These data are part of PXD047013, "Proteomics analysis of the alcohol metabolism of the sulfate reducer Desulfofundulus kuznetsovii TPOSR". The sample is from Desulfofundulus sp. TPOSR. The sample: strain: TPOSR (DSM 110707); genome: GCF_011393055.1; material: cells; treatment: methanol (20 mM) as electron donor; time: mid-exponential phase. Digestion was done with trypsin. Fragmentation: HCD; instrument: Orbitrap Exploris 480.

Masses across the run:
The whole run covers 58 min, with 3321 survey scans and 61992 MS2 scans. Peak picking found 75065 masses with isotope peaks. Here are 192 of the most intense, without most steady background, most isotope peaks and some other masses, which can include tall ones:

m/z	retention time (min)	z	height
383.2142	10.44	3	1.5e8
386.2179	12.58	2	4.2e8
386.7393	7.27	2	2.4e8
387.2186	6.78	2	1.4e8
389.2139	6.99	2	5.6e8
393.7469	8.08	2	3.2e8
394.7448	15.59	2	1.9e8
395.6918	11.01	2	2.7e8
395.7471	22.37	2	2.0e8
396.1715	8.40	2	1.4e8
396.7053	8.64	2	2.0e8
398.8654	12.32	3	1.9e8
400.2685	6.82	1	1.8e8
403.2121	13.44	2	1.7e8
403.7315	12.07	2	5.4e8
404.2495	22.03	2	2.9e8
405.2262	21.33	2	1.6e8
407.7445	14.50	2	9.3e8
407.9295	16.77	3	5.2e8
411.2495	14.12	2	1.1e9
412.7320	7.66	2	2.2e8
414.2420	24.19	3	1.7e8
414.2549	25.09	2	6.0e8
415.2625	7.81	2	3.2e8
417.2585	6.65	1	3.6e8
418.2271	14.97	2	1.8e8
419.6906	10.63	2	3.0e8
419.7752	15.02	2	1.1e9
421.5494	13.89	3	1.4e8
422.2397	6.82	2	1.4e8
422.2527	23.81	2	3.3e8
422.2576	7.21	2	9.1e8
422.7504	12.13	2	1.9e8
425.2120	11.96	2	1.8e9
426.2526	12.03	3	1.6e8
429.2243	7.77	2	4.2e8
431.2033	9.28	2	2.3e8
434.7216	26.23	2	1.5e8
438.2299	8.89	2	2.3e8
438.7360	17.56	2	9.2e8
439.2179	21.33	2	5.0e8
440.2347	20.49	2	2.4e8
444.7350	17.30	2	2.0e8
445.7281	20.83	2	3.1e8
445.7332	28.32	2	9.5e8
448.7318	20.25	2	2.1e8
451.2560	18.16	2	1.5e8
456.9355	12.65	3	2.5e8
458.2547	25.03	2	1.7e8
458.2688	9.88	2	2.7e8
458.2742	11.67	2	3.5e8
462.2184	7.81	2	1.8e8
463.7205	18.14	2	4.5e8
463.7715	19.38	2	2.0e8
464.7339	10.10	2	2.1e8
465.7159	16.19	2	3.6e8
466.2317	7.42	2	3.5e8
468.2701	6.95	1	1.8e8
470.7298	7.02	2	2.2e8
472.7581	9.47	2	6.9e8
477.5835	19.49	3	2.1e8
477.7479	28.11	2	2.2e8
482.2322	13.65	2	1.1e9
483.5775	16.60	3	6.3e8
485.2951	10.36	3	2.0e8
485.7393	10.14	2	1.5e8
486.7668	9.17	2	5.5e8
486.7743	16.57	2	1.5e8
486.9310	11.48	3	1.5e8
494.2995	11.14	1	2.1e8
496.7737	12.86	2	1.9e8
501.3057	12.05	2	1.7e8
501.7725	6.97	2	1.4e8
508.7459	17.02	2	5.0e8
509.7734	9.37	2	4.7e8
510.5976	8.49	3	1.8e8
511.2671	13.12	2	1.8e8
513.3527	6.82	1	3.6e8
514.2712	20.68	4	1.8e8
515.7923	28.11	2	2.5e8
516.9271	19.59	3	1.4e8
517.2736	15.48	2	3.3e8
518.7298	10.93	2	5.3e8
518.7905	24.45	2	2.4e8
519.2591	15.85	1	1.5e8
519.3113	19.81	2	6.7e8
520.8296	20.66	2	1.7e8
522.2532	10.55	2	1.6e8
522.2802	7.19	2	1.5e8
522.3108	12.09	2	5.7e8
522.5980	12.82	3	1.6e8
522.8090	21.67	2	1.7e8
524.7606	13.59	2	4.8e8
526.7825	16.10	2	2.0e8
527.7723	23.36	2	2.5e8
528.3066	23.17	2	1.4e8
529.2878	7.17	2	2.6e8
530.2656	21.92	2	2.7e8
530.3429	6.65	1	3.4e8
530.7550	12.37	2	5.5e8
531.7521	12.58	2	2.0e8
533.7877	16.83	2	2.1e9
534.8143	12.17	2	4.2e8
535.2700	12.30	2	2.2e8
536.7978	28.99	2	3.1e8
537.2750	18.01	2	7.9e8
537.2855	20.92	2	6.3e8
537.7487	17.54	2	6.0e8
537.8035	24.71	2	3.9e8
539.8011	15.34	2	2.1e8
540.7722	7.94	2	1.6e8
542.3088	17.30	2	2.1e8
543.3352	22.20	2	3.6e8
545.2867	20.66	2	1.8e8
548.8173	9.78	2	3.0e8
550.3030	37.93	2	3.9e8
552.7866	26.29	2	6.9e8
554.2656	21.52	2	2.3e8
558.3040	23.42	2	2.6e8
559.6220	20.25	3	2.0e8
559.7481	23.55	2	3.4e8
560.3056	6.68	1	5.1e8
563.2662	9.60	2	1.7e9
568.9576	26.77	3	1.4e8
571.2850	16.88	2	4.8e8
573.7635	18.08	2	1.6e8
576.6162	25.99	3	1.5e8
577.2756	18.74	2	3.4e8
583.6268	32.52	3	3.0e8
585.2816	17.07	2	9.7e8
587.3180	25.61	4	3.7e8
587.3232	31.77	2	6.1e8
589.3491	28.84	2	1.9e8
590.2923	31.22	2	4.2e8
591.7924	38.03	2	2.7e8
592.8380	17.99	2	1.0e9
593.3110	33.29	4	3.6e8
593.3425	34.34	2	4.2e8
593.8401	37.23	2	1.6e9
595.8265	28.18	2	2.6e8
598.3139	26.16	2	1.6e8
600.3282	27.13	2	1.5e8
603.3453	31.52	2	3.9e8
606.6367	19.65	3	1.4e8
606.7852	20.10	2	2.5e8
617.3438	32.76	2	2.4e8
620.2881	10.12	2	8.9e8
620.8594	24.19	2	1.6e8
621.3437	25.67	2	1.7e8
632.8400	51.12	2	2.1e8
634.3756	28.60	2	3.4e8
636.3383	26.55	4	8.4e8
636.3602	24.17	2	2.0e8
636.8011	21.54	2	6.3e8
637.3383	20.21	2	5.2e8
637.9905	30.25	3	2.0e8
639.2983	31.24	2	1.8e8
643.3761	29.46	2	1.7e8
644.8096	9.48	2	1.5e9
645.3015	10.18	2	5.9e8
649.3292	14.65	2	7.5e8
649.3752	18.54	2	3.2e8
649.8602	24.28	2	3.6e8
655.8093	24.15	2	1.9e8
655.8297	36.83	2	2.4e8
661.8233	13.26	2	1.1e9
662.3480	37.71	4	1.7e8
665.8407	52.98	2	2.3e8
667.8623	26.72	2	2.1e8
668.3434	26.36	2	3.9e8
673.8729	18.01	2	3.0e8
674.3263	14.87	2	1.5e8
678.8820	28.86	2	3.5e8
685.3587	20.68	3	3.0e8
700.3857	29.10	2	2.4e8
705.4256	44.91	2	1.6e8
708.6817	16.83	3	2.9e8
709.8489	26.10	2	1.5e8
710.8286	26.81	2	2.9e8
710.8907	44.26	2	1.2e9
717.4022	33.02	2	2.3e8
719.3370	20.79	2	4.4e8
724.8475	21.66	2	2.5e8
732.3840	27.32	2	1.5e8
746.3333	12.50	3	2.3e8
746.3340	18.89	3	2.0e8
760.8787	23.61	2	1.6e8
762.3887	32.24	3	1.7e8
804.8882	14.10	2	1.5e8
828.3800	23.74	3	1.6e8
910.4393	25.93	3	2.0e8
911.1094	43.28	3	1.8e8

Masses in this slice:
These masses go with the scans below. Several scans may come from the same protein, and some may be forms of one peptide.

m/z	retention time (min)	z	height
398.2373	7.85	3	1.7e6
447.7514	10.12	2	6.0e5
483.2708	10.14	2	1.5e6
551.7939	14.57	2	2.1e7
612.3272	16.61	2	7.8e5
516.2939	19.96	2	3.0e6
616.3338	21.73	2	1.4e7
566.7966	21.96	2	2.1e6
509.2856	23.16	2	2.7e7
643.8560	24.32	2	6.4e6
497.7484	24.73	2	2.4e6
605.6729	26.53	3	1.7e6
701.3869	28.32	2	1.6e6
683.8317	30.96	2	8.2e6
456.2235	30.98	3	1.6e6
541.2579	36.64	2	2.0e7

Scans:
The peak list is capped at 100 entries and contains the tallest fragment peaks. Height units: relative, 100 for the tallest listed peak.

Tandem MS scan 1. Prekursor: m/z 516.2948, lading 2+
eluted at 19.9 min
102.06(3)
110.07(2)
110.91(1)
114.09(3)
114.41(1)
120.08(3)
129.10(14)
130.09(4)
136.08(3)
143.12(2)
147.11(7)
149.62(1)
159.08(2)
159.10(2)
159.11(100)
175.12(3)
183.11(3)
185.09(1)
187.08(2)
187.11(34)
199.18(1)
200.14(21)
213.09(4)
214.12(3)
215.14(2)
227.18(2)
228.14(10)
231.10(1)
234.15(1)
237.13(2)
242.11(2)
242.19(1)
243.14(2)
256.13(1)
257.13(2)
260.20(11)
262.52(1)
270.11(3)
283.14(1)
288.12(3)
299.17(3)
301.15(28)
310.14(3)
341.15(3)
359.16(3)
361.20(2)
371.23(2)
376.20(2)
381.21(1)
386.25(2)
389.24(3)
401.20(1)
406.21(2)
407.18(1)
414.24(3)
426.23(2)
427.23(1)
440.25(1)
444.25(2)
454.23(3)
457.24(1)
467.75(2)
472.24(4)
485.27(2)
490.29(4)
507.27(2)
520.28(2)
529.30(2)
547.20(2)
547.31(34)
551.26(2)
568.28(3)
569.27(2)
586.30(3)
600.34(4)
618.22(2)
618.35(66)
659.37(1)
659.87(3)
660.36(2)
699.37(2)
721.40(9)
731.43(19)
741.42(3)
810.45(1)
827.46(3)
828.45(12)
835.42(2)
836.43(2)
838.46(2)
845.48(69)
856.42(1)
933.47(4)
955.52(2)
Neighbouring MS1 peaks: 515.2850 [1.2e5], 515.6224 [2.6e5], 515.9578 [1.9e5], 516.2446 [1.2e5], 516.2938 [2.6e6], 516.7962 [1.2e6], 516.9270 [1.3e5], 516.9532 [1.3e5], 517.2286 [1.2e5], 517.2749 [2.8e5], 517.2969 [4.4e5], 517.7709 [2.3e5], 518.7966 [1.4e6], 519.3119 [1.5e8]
Ions assigned: {"y1 +K": 147.11, "y2 +L": 260.20, "y3 +E": 389.24, "y4 +T": 490.29, "y5 +G": 547.31, "y6 +A": 618.35, "y7 +L": 731.43, "y8 +N": 845.48, "b2 +SV": 187.11, "b3 +N": 301.15, "b4 +L": 414.24, "b5 +A": 485.27, "y1-18": 129.10, "y1-17": 130.09, "y2-18": 242.19, "y3-18": 371.23, "y5-18": 529.30, "y6-18": 600.34, "y8-18": 827.46, "y8-17": 828.45, "b3-18": 283.14, "a2": 159.11, "internal GT": 159.08, "internal NL-28": 200.14, "internal TE-18": 213.09, "internal VN": 214.12, "internal EL-28": 215.14, "internal NL": 228.14, "internal TE": 231.10, "internal EL": 243.14, "internal GTE-18": 270.11, "internal GTE": 288.12, "internal NLA": 299.17, "internal AGTE": 359.16, "immonium E": 102.06}
Candidate: SVNLAGTELK
Match confidence: 99%

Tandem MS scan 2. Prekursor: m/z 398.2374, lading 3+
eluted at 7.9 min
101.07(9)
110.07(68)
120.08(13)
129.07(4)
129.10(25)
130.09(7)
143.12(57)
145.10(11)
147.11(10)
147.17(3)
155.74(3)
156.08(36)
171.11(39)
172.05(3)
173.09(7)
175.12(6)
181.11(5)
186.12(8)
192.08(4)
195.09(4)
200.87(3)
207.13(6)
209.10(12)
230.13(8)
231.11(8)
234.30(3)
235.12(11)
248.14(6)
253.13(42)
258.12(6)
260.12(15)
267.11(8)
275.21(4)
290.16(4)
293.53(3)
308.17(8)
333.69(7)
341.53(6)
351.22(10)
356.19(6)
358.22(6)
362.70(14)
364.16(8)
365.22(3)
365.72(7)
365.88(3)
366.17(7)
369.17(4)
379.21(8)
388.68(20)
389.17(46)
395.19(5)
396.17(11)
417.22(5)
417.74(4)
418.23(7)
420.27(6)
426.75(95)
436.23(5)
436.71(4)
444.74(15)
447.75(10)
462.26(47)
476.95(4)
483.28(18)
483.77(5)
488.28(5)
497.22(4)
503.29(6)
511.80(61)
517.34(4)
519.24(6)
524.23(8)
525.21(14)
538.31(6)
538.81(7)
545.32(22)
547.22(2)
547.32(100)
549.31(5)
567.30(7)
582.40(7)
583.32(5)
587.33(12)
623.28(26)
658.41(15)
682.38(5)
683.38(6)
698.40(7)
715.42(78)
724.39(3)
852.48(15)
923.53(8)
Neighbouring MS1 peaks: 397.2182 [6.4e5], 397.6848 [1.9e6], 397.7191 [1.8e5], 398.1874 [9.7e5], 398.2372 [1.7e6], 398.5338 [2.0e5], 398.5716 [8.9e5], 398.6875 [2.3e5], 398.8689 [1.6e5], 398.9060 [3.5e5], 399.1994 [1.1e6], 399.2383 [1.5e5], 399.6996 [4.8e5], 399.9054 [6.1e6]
Ions assigned: {"y1 +K": 147.11, "y5": 545.32, "y6 +L": 658.41, "y7 +G": 715.42, "y7(2+)": 358.22, "y8 +H": 852.48, "y8(2+)": 426.75, "y9 +A": 923.53, "y9(2+)": 462.26, "y10(2+) +V": 511.80, "y10(3+)": 341.53, "y11(2+) +A": 547.32, "b2 +VA": 171.11, "y1-18": 129.10, "y1-17": 130.09, "y7-17": 698.40, "y8-17(2+)": 418.23, "a2": 143.12, "internal HG": 195.09, "internal AH": 209.10, "internal VAH": 308.17, "internal AVAH": 379.21, "immonium H": 110.07}
Candidate: VAVAHGLGNARK
Match confidence: 99%

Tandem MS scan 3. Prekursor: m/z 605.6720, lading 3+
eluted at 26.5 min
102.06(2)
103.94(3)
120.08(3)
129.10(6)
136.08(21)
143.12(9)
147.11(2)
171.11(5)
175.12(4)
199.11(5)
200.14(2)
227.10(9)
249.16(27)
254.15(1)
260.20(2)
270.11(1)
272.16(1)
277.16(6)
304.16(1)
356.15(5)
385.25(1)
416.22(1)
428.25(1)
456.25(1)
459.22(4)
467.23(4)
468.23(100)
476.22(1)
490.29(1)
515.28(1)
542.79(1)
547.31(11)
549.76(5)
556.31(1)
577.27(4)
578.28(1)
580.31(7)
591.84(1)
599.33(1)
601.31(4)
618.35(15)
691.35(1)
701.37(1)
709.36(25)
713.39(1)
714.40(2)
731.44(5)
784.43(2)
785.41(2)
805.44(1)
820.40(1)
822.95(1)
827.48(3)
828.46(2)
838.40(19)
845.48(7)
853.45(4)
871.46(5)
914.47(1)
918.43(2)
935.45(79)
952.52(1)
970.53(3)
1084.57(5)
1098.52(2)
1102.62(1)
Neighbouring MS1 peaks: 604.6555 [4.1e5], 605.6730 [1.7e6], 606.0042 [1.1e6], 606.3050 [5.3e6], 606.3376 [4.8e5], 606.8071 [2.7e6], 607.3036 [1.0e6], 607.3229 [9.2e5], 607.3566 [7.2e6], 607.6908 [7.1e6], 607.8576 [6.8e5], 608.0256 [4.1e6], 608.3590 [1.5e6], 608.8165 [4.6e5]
Against scan 1, this peptide measures about 783.42 Da heavier. Recurring here: that scan's y1, y2, y4, y5, y6, y7 and y8. Moved by the same mass: scan 1's b2 to 970.53 (b10 here), b3 to 1084.57 (b11 here).
Ions assigned: {"y1 +K": 147.11, "y2 +L": 260.20, "y4 +TE": 490.29, "y5 +G": 547.31, "y6 +A": 618.35, "y7 +L": 731.44, "y8 +N": 845.48, "y11 +ASV": 1102.62, "y16(2+)": 822.95, "b2 +GL": 171.11, "b5 +EGV": 456.25, "b7 +KE": 713.39, "b8 +A": 784.43, "b9 +S": 871.46, "b10 +V": 970.53, "b11 +N": 1084.57, "b11(2+)": 542.79, "b12(2+) +L": 599.33, "y1-18": 129.10, "y7-17": 714.40, "y8-18": 827.48, "y8-17": 828.46, "b9-18": 853.45, "b10-18": 952.52, "a2": 143.12, "a3": 272.16, "a5": 428.25, "internal KEAS": 416.22, "immonium E": 102.06}
Candidate: GLEGVKEASVNLAGTELK
Match confidence: 99%

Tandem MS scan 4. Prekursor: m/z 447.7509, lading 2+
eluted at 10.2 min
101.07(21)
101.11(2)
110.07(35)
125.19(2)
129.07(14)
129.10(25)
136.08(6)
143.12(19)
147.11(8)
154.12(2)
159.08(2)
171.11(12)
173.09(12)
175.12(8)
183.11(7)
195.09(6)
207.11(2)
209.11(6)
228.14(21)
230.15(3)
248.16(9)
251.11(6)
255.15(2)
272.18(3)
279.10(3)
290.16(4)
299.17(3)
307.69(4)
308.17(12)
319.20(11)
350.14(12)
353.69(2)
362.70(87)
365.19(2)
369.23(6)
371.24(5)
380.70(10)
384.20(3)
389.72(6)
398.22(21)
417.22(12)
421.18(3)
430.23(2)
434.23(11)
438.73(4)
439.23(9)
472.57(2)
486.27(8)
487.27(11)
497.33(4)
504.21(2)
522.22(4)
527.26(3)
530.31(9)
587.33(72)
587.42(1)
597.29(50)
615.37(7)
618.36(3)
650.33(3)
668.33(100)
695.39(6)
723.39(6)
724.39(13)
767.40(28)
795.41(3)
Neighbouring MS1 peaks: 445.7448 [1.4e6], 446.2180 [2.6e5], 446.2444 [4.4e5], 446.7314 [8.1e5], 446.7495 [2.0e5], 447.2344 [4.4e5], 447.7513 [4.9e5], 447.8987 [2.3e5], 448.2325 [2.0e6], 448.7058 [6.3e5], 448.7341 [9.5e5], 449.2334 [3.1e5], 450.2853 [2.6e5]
Against scan 2, this peptide measures about 298.20 Da lighter. Shared peaks include scan 2's b2. Moved by the same mass, divided by the ion's charge: scan 2's y7 to 417.22 (y4 here), y10(2+) to 362.70 (y7(2+) here), y11(2+) to 398.22 (y8(2+) here).
Ions assigned: {"y1 +R": 175.12, "y4 +GNA": 417.22, "y5 +L": 530.31, "y6 +G": 587.33, "y7 +H": 724.39, "y7(2+)": 362.70, "y8(2+) +A": 398.22, "b2 +VA": 171.11, "b3 +H": 308.17, "b4 +G": 365.19, "b3-18": 290.16, "a2": 143.12, "p-17(2+)": 439.23, "internal GLG": 228.14, "immonium H": 110.07}
Candidate: VAHGLGNAR
Match confidence: 99%

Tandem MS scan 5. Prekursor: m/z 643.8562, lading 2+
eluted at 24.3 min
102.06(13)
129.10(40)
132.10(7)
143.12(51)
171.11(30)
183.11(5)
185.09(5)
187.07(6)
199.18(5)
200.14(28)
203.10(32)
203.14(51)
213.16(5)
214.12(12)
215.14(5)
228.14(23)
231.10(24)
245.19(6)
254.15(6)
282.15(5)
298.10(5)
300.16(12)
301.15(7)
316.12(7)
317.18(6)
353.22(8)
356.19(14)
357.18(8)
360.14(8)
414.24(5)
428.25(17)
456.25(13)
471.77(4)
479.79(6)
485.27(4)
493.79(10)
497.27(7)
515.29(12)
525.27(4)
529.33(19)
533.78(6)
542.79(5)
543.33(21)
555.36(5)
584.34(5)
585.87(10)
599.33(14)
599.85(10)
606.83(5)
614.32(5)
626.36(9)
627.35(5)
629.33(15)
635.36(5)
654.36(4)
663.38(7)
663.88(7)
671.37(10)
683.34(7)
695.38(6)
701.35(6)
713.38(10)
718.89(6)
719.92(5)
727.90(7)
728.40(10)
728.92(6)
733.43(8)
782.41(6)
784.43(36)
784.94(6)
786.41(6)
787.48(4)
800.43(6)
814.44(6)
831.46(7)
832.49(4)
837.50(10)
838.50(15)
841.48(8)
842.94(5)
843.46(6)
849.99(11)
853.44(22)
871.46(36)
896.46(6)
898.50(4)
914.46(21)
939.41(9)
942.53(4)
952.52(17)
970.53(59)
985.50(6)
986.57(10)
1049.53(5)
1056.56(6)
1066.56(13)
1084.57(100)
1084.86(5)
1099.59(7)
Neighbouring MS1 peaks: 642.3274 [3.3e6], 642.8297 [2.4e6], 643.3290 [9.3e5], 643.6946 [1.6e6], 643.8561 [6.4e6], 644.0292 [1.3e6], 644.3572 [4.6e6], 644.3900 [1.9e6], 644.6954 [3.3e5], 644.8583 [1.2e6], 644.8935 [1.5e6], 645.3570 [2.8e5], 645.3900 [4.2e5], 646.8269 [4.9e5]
Compared with scan 3, this peptide measures about 528.30 Da lighter. Shared peaks include scan 3's b5, b7, b8, b9, b10, b11, b11(2+) and b12(2+). Moved by the same mass: scan 3's y7 to 203.14 (y2 here), y8 to 317.18 (y3 here).
Ions assigned: {"y2 +LA": 203.14, "y3 +N": 317.18, "y8": 831.46, "b2 +GL": 171.11, "b3 +E": 300.16, "b4 +G": 357.18, "b5 +V": 456.25, "b6 +K": 584.34, "b7 +E": 713.38, "b8 +A": 784.43, "b9 +S": 871.46, "b10 +V": 970.53, "b11 +N": 1084.57, "b11(2+)": 542.79, "b12(2+) +L": 599.33, "y5-18": 485.27, "y8-17": 814.44, "y12-17(2+)": 606.83, "b3-18": 282.15, "b7-18": 695.38, "b9-18": 853.44, "b10-18": 952.52, "b11-18": 1066.56, "b11-18(2+)": 533.78, "a2": 143.12, "a5": 428.25, "a9": 843.46, "a10": 942.53, "internal EG": 187.07, "internal NL-28": 200.14, "internal VN": 214.12, "internal NL": 228.14, "internal SVN": 301.15, "internal EGVK": 414.24, "immonium E": 102.06}
Candidate: GLEGVKEASVNLA
Match confidence: 99%

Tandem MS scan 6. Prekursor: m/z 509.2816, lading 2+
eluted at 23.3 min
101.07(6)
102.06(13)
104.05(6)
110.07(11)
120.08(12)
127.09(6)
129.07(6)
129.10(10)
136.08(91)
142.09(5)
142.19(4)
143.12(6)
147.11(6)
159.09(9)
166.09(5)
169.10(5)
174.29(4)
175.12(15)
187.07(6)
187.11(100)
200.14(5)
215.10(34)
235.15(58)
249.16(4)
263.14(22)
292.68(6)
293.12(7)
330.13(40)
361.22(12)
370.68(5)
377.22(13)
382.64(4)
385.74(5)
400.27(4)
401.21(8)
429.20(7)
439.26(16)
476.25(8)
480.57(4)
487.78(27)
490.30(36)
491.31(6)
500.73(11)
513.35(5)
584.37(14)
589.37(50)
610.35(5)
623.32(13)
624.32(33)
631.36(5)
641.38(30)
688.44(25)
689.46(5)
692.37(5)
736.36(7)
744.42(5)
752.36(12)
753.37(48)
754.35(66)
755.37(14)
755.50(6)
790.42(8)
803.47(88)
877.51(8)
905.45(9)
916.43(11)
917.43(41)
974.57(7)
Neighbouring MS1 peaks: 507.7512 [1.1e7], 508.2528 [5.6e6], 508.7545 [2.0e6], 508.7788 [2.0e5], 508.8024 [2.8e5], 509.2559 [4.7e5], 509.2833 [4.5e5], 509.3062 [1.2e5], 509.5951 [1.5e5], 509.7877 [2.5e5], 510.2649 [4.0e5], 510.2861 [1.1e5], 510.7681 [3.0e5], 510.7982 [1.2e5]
Ions assigned: {"y1 +R": 175.12, "y3 +TT": 377.22, "y4 +L": 490.30, "y5 +V": 589.37, "y6 +V": 688.44, "y7 +D": 803.47, "b2 +DV": 215.10, "b3 +D": 330.13, "b4 +V": 429.20, "a2": 187.11}
Candidate: DVDVVLTTR
Match confidence: 90%

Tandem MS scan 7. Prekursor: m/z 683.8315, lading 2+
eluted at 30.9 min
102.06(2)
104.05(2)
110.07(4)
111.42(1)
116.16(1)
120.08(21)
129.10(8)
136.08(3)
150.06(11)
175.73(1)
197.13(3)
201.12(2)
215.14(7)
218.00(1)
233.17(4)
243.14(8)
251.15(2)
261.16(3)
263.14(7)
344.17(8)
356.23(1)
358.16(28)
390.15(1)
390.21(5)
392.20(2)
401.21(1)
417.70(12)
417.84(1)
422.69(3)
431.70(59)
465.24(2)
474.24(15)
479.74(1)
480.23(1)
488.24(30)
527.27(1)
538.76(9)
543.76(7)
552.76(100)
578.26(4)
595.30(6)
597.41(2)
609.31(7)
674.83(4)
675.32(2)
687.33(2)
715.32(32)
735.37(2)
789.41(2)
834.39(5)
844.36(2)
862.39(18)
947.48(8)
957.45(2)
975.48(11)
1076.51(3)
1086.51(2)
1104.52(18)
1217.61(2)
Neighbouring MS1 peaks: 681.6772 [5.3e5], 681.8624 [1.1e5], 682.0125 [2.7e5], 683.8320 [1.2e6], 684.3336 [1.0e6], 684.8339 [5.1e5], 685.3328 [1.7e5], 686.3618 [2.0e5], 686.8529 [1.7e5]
Ions assigned: {"y1 +M": 150.06, "y2 +I": 263.14, "b4": 578.26, "b5 +H": 715.32, "b5(2+)": 358.16, "b6 +F": 862.39, "b6(2+)": 431.70, "b7 +I": 975.48, "b7(2+)": 488.24, "b8 +E": 1104.52, "b8(2+)": 552.76, "b9 +I": 1217.61, "b9(2+)": 609.31, "b6-18(2+)": 422.69, "b8-18": 1086.51, "b8-18(2+)": 543.76, "a1": 102.06, "a5": 687.33, "a6": 834.39, "a7": 947.48, "p-18(2+)": 674.83, "p-17(2+)": 675.32, "internal IE-28": 215.14, "internal FI-28": 233.17, "internal IE": 243.14, "internal FI": 261.16, "internal FIE": 390.21, "internal HFIE": 527.27, "immonium M": 104.05, "immonium H": 110.07, "immonium F": 120.08, "immonium Y": 136.08}
Candidate: EREYHFIEIM
Match confidence: 99%

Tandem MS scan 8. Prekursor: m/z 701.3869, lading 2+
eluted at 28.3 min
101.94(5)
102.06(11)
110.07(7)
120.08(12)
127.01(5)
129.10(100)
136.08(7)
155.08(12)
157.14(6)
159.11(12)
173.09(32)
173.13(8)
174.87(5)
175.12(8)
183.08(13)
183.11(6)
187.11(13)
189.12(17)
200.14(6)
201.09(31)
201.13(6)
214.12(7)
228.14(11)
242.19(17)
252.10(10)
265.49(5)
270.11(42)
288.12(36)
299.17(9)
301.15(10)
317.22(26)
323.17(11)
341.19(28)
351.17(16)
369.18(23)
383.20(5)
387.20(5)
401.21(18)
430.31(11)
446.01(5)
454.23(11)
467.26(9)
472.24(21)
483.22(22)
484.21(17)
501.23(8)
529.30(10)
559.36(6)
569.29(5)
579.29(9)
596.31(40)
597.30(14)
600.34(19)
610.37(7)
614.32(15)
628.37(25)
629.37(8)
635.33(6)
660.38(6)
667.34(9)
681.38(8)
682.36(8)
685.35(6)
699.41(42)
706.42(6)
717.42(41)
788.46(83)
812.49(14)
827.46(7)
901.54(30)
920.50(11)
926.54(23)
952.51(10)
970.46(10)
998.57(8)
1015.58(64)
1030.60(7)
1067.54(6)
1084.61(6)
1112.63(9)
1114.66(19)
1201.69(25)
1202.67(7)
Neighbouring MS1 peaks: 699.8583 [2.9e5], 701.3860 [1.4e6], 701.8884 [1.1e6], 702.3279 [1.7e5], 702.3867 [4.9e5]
Ions assigned: {"y2 +VA": 189.12, "y3 +K": 317.22, "y4 +L": 430.31, "y7 +GTE": 717.42, "y8 +A": 788.46, "y9 +L": 901.54, "y10 +N": 1015.58, "y11 +V": 1114.66, "y12 +S": 1201.69, "b2 +EA": 201.09, "b3 +S": 288.12, "b4 +V": 387.20, "b5 +N": 501.23, "b6 +L": 614.32, "b7 +A": 685.35, "y7-18": 699.41, "y10-17": 998.57, "b2-18": 183.08, "b3-18": 270.11, "b4-18": 369.18, "b5-18": 483.22, "b5-17": 484.21, "b6-18": 596.31, "b6-17": 597.30, "b7-18": 667.34, "b11-18": 1067.54, "a1": 102.06, "a2": 173.09, "internal SV-28": 159.11, "internal SV": 187.11, "internal NL-28": 200.14, "internal VN": 214.12, "internal NL": 228.14, "internal LK": 242.19, "internal NLA": 299.17, "internal SVN": 301.15, "internal GTEL": 401.21}
Candidate: EASVNLAGTELKVA
Match confidence: 99%

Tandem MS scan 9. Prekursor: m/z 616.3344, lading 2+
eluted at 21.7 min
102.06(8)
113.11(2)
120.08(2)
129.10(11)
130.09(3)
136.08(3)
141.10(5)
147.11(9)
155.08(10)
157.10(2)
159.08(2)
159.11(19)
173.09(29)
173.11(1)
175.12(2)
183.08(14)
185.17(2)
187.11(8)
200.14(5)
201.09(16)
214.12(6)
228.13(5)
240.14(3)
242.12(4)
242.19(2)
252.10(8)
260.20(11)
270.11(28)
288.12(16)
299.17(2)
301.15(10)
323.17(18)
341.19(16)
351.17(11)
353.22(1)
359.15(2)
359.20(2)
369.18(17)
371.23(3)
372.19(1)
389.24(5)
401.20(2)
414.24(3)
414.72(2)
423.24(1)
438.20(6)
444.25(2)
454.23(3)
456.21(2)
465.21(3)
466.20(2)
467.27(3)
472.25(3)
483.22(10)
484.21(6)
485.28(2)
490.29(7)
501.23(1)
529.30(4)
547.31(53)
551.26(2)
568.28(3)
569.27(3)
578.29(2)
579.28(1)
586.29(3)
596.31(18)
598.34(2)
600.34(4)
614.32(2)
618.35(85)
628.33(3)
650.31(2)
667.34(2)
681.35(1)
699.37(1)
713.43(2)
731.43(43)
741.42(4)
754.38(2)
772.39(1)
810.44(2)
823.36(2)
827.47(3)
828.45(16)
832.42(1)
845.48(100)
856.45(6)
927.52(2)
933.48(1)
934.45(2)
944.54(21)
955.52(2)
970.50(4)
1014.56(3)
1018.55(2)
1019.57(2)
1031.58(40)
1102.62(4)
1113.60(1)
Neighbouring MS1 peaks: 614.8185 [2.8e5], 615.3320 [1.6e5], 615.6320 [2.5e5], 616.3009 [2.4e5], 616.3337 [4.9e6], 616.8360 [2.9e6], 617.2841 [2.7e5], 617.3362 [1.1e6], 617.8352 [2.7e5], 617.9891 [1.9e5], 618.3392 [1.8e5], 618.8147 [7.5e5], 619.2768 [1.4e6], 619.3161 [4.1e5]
Relative to scan 8, this peptide measures about 170.11 Da lighter. Shared peaks include scan 8's b2, b3, b5 and b6. Moved by the same mass: that scan's y3 to 147.11 (y1 here), y4 to 260.20 (y2 here), y7 to 547.31 (y5 here), y8 to 618.35 (y6 here), y9 to 731.43 (y7 here).
Ions assigned: {"y1 +K": 147.11, "y2 +L": 260.20, "y3 +E": 389.24, "y4 +T": 490.29, "y5 +G": 547.31, "y6 +A": 618.35, "y7 +L": 731.43, "y8 +N": 845.48, "y8(2+)": 423.24, "y9 +V": 944.54, "y10 +S": 1031.58, "y11 +A": 1102.62, "b2 +EA": 201.09, "b3 +S": 288.12, "b5 +VN": 501.23, "b6 +L": 614.32, "y1-18": 129.10, "y1-17": 130.09, "y2-18": 242.19, "y3-18": 371.23, "y5-18": 529.30, "y6-18": 600.34, "y7-18": 713.43, "y8-18": 827.47, "y8-17": 828.45, "y8-18(2+)": 414.24, "y9-17": 927.52, "b2-18": 183.08, "b3-18": 270.11, "b4-18": 369.18, "b5-18": 483.22, "b5-17": 484.21, "b6-18": 596.31, "b7-18": 667.34, "a1": 102.06, "a2": 173.09, "internal AS": 159.08, "internal SV-28": 159.11, "internal SV": 187.11, "internal NL-28": 200.14, "internal VN": 214.12, "internal NL": 228.13, "internal NLA": 299.17, "internal SVN": 301.15, "internal GTEL": 401.20}
Candidate: EASVNLAGTELK
Match confidence: 99%

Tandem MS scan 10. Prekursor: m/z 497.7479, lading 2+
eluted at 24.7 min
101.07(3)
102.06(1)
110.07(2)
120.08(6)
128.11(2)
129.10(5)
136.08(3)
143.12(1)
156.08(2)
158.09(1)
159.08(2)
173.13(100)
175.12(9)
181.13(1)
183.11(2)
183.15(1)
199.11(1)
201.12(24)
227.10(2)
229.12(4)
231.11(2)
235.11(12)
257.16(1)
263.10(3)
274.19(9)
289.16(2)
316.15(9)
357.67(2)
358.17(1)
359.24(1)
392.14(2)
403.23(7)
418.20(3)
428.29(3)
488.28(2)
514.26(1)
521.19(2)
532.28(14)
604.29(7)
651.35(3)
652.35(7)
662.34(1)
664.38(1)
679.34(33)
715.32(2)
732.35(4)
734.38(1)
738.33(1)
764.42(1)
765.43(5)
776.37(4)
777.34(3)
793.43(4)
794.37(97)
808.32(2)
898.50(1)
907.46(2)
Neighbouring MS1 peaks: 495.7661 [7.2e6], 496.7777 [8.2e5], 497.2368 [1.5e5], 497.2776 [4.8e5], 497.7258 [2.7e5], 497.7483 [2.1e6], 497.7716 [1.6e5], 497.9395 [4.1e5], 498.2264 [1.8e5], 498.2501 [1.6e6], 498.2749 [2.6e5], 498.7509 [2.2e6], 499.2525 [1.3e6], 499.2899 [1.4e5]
Ions assigned: {"y1 +R": 175.12, "y2 +V": 274.19, "y3 +E": 403.23, "y4 +E": 532.28, "y5 +F": 679.34, "y6 +D": 794.37, "y7 +L": 907.46, "b2 +SL": 201.12, "b3 +D": 316.15, "y1-17": 158.09, "y2-17": 257.16, "y4-18": 514.26, "y6-17": 777.34, "b2-18": 183.11, "a2": 173.13, "internal LD": 229.12, "internal DF-28": 235.11, "internal DF": 263.10, "internal DFEE": 521.19, "immonium E": 102.06, "immonium F": 120.08}
Candidate: SLDFEEVR
Match confidence: 99%

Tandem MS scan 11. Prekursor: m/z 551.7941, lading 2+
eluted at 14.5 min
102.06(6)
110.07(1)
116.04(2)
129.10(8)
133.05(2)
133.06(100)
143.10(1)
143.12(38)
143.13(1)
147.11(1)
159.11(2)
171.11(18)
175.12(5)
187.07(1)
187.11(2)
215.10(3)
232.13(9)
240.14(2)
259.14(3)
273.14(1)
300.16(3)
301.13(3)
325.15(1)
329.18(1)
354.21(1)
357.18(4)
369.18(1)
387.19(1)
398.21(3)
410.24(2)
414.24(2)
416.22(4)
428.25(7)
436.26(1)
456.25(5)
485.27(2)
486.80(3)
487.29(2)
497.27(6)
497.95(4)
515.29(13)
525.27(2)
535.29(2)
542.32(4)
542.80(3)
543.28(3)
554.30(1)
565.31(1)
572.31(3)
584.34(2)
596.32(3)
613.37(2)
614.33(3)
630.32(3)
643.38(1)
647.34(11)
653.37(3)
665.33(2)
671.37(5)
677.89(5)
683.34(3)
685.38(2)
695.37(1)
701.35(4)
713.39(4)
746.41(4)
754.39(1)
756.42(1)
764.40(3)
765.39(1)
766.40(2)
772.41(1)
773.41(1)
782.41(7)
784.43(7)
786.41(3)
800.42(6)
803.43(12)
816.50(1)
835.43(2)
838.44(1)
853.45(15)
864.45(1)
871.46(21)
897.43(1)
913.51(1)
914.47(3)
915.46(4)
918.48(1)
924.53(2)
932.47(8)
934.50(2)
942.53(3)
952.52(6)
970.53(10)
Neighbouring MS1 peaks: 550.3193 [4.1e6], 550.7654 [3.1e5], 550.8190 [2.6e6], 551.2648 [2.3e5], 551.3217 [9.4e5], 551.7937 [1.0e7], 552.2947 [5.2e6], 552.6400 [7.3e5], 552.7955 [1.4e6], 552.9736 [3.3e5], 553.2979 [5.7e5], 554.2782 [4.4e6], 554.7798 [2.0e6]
Relative to scan 5, the neutral mass is about 184.12 Da lighter. The peaks in common include that scan's b3, b4, b5, b6, b7, b8, b9 and b10. Moved by the same mass: that scan's y3 to 133.06 (y1 here), y8 to 647.34 (y6 here).
Ions assigned: {"y1 +N": 133.06, "y2 +V": 232.13, "y6": 647.34, "y7 +V": 746.41, "y8 +G": 803.43, "y9 +E": 932.47, "b2 +GL": 171.11, "b3 +E": 300.16, "b4 +G": 357.18, "b5 +V": 456.25, "b6 +K": 584.34, "b7 +E": 713.39, "b8 +A": 784.43, "b9 +S": 871.46, "b10 +V": 970.53, "y1-17": 116.04, "y2-17": 215.10, "y6-17": 630.32, "y8-17": 786.41, "y9-18": 914.47, "b7-18": 695.37, "b9-18": 853.45, "b10-18": 952.52, "a2": 143.12, "a4": 329.18, "a5": 428.25, "a10": 942.53, "p-17(2+)": 543.28, "internal SV-28": 159.11, "internal EG": 187.07, "internal SV": 187.11, "internal EASV": 387.19, "internal EGVK": 414.24, "internal KEAS": 416.22, "immonium E": 102.06}
Candidate: GLEGVKEASVN
Match confidence: 99%

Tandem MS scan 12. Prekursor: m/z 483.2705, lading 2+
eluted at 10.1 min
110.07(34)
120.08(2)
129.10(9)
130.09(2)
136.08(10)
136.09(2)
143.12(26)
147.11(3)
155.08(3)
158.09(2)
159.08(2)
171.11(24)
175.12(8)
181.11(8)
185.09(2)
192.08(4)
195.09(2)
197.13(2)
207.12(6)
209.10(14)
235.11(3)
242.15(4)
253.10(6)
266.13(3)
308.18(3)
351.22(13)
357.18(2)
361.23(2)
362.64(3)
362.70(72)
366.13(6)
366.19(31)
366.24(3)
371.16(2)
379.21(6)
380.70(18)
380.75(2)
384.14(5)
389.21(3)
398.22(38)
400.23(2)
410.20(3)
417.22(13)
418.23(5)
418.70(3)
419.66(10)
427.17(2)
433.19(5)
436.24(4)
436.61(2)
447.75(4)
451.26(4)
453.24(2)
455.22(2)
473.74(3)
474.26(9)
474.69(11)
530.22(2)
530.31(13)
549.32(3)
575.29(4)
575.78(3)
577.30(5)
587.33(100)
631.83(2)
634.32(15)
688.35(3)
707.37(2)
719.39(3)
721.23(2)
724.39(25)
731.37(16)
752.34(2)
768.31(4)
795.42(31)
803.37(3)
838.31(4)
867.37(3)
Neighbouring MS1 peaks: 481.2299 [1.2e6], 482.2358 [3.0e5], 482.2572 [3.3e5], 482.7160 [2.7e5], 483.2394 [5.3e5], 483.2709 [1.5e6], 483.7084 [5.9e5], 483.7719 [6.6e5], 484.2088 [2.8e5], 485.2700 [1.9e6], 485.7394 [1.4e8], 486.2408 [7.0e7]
Relative to scan 4, this peptide measures about 71.04 Da heavier. The two peak together, so the shorter may have broken off the longer in the ion source. The peaks in common include scan 4's y1, y4, y5, y6, y7, y7(2+) and y8(2+). Moved by the same mass: scan 4's b2 to 242.15 (b3 here), b3 to 379.21 (b4 here), b4 to 436.24 (b5 here).
Ions assigned: {"y1 +R": 175.12, "y4 +GNA": 417.22, "y5 +L": 530.31, "y6 +G": 587.33, "y7 +H": 724.39, "y7(2+)": 362.70, "y8 +A": 795.42, "y8(2+)": 398.22, "y9(2+) +V": 447.75, "b2 +AV": 171.11, "b3 +A": 242.15, "b4 +H": 379.21, "b5 +G": 436.24, "b6 +L": 549.32, "y1-17": 158.09, "y7-17": 707.37, "a2": 143.12, "a4": 351.22, "p-18(2+)": 474.26, "internal AH-28": 181.11, "internal HG": 195.09, "internal AH": 209.10, "internal AHG": 266.13, "immonium H": 110.07}
Candidate: AVAHGLGNAR
Match confidence: 99%

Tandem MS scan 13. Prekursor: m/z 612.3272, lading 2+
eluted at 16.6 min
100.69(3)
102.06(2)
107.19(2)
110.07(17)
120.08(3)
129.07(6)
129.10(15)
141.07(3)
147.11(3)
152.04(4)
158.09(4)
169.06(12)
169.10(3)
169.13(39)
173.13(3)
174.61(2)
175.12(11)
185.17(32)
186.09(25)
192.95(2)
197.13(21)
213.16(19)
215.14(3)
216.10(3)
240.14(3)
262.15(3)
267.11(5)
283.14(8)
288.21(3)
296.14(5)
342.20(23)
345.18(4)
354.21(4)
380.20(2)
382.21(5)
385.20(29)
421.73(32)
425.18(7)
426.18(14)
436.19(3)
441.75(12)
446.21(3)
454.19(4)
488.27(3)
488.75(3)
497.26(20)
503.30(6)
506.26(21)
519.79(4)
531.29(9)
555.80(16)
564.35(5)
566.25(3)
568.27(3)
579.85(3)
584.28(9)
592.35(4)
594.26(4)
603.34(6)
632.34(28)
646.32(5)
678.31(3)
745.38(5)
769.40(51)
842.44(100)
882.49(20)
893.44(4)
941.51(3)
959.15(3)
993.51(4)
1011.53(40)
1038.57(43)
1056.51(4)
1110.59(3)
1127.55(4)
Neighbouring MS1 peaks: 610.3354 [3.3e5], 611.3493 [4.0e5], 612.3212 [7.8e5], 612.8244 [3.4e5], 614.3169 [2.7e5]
Ions assigned: {"y1 +R": 175.12, "y2 +I": 288.21, "y4 +NE": 531.29, "y5 +D": 646.32, "y6 +V": 745.38, "y7 +P": 842.44, "y7(2+)": 421.73, "y8 +V": 941.51, "y9 +P": 1038.57, "y9(2+)": 519.79, "b2 +GQ": 186.09, "b3 +P": 283.14, "b4 +V": 382.21, "b2-17": 169.06, "a2": 158.09, "a4": 354.21, "immonium E": 102.06}
Candidate: GQPVPVDNEIR
Match confidence: 99%

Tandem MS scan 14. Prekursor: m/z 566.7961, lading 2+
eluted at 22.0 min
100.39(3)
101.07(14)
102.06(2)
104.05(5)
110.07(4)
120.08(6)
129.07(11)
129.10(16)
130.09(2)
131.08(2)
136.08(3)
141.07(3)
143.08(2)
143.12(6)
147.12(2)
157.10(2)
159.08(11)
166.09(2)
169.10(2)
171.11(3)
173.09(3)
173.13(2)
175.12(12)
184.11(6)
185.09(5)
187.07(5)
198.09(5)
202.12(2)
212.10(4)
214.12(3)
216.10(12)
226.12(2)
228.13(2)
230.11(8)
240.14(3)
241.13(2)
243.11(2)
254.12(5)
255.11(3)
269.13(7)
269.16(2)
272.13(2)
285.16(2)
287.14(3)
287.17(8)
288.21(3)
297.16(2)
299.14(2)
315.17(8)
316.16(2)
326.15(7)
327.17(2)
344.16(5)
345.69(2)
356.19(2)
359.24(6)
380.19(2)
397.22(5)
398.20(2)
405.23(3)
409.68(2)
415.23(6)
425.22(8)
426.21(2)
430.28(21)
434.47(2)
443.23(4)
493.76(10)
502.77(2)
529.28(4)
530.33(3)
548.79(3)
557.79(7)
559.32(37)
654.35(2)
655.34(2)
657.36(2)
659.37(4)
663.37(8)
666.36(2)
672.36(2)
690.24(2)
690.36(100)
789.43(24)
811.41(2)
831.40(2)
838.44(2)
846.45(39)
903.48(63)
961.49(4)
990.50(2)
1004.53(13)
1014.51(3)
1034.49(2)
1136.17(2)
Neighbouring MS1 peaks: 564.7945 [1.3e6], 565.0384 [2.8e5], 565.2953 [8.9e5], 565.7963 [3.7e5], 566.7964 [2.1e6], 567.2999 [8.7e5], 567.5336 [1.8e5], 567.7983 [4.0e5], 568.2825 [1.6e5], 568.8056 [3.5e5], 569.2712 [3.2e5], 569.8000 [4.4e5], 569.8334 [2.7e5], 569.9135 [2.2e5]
Ions assigned: {"y1 +R": 175.12, "y2 +L": 288.21, "y3 +A": 359.24, "y4 +A": 430.28, "y5 +E": 559.32, "y6 +M": 690.36, "y6(2+)": 345.69, "y7 +V": 789.43, "y8 +G": 846.45, "y9 +G": 903.48, "y10 +T": 1004.53, "y10(2+)": 502.77, "b2 +GA": 129.07, "b3 +T": 230.11, "b4 +G": 287.14, "b5 +G": 344.16, "b6 +V": 443.23, "y6-18": 672.36, "y10-18(2+)": 493.76, "y11-18(2+)": 529.28, "b3-18": 212.10, "b4-18": 269.13, "b5-18": 326.15, "b6-18": 425.22, "a2": 101.07, "a3": 202.12, "a5": 316.16, "a6": 415.23, "p-18(2+)": 557.79, "internal GV-28": 129.10, "internal TG-28": 131.08, "internal TG-18": 141.07, "internal AA": 143.08, "internal GV": 157.10, "internal TG": 159.08, "internal AT": 173.09, "internal TGG-18": 198.09, "internal GGV": 214.12, "internal TGG": 216.10, "internal TGGV": 315.17, "immonium E": 102.06, "immonium M": 104.05}
Candidate: GATGGVMEAALR
Match confidence: 99%

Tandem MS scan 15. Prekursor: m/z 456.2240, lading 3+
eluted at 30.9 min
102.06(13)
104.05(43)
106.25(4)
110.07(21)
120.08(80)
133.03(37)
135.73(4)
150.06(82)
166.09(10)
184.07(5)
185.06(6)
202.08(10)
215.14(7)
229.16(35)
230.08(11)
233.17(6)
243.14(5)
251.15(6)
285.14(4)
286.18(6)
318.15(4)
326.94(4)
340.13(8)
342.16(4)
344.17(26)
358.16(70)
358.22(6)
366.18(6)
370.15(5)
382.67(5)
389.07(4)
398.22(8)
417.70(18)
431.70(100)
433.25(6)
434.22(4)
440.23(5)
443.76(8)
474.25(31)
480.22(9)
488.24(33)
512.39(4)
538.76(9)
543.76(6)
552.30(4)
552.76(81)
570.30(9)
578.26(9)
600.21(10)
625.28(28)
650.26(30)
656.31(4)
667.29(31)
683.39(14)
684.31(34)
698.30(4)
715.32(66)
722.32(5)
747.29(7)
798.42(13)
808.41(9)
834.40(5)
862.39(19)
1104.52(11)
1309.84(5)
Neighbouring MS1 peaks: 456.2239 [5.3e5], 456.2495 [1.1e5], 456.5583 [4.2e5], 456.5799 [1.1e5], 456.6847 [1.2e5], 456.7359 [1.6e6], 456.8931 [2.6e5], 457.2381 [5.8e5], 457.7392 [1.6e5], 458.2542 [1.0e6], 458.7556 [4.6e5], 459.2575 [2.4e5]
The same neutral mass as scan 7, in a different charge state and at about the same time. Recurring here: that scan's b5, b5(2+), b6, b6(2+), b7(2+), b8, b8(2+) and y1.
Ions assigned: {"y1 +M": 150.06, "b4": 578.26, "b5 +H": 715.32, "b5(2+)": 358.16, "b6 +F": 862.39, "b6(2+)": 431.70, "b7(2+) +I": 488.24, "b8 +E": 1104.52, "b8(2+)": 552.76, "b5-17": 698.30, "b8-18(2+)": 543.76, "a1": 102.06, "internal IE-28": 215.14, "internal IE": 243.14, "internal HF": 285.14, "internal HFI": 398.22, "immonium M": 104.05, "immonium H": 110.07, "immonium F": 120.08}
Candidate: EREYHFIEIM
Match confidence: 99%

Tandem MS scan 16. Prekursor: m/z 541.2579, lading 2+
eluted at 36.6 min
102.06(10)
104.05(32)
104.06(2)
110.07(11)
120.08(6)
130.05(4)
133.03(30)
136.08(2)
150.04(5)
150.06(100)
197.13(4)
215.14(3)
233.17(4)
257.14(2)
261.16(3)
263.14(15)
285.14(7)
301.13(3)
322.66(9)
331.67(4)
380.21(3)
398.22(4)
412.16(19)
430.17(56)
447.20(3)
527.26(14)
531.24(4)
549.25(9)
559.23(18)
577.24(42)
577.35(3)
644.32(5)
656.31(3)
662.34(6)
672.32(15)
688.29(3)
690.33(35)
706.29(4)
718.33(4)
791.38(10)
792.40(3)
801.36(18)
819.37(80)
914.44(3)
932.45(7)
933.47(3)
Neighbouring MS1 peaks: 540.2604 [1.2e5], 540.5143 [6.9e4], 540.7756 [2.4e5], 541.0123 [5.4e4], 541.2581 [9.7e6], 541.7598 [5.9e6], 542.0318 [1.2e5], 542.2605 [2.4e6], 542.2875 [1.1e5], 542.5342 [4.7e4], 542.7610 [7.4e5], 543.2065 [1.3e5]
Against scan 7, this peptide measures about 285.15 Da lighter. Recurring here: that scan's y1 and y2. Shifted by that mass: scan 7's b5 to 430.17 (b3 here), b6 to 577.24 (b4 here), b7 to 690.33 (b5 here), b8 to 819.37 (b6 here), b9 to 932.45 (b7 here).
Ions assigned: {"y1 +M": 150.06, "y2 +I": 263.14, "b3 +EYH": 430.17, "b4 +F": 577.24, "b5 +I": 690.33, "b6 +E": 819.37, "b7 +I": 932.45, "b3-18": 412.16, "b4-18": 559.23, "b5-18": 672.32, "b6-18": 801.36, "b7-18": 914.44, "a1": 102.06, "a4": 549.25, "a6": 791.38, "internal FI-28": 233.17, "internal HF-28": 257.14, "internal FI": 261.16, "internal HF": 285.14, "internal YH": 301.13, "internal HFI": 398.22, "internal HFIE": 527.26, "immonium M": 104.05, "immonium H": 110.07, "immonium F": 120.08, "immonium Y": 136.08}
Candidate: EYHFIEIM
Match confidence: 99%

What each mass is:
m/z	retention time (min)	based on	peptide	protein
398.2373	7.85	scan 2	VAVAHGLGNARK	NAD(P)-dependent iron-only hydrogenase catalytic subunit (A0A1M6EME0)
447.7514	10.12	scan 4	VAHGLGNAR	NAD(P)-dependent iron-only hydrogenase catalytic subunit (A0A1M6EME0)
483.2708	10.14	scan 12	AVAHGLGNAR	NAD(P)-dependent iron-only hydrogenase catalytic subunit (A0A1M6EME0)
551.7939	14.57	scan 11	GLEGVKEASVN	NAD(P)-dependent iron-only hydrogenase catalytic subunit (A0A1M6EME0)
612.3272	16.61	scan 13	GQPVPVDNEIR	NAD(P)-dependent iron-only hydrogenase catalytic subunit (A0A1M6EME0)
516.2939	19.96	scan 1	SVNLAGTELK	NAD(P)-dependent iron-only hydrogenase catalytic subunit (A0A1M6EME0)
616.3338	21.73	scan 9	EASVNLAGTELK	NAD(P)-dependent iron-only hydrogenase catalytic subunit (A0A1M6EME0)
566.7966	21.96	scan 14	GATGGVMEAALR	NAD(P)-dependent iron-only hydrogenase catalytic subunit (A0A1M6EME0)
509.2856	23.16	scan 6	DVDVVLTTR	NAD(P)-dependent iron-only hydrogenase catalytic subunit (A0A1M6EME0)
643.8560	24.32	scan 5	GLEGVKEASVNLA	NAD(P)-dependent iron-only hydrogenase catalytic subunit (A0A1M6EME0)
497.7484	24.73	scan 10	SLDFEEVR	NAD(P)-dependent iron-only hydrogenase catalytic subunit (A0A1M6EME0)
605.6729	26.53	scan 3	GLEGVKEASVNLAGTELK	NAD(P)-dependent iron-only hydrogenase catalytic subunit (A0A1M6EME0)
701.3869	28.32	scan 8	EASVNLAGTELKVA	NAD(P)-dependent iron-only hydrogenase catalytic subunit (A0A1M6EME0)
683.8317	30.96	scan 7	EREYHFIEIM	NAD(P)-dependent iron-only hydrogenase catalytic subunit (A0A1M6EME0)
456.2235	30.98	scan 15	EREYHFIEIM	NAD(P)-dependent iron-only hydrogenase catalytic subunit (A0A1M6EME0)
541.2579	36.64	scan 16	EYHFIEIM	NAD(P)-dependent iron-only hydrogenase catalytic subunit (A0A1M6EME0)

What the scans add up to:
- Scans 1, 2, 3, 4, 5, 6, 7, 8, 9, 10, 11, 12, 13, 14, 15 and 16: 15 peptides of NAD(P)-dependent iron-only hydrogenase catalytic subunit (SAMN02745219_01250, A0A1M6EME0, Desulfofundulus thermosubterraneus). These scans cover residues 375-383, 419-430, 443-480, 489-498 and 509-519 of its 574 residues.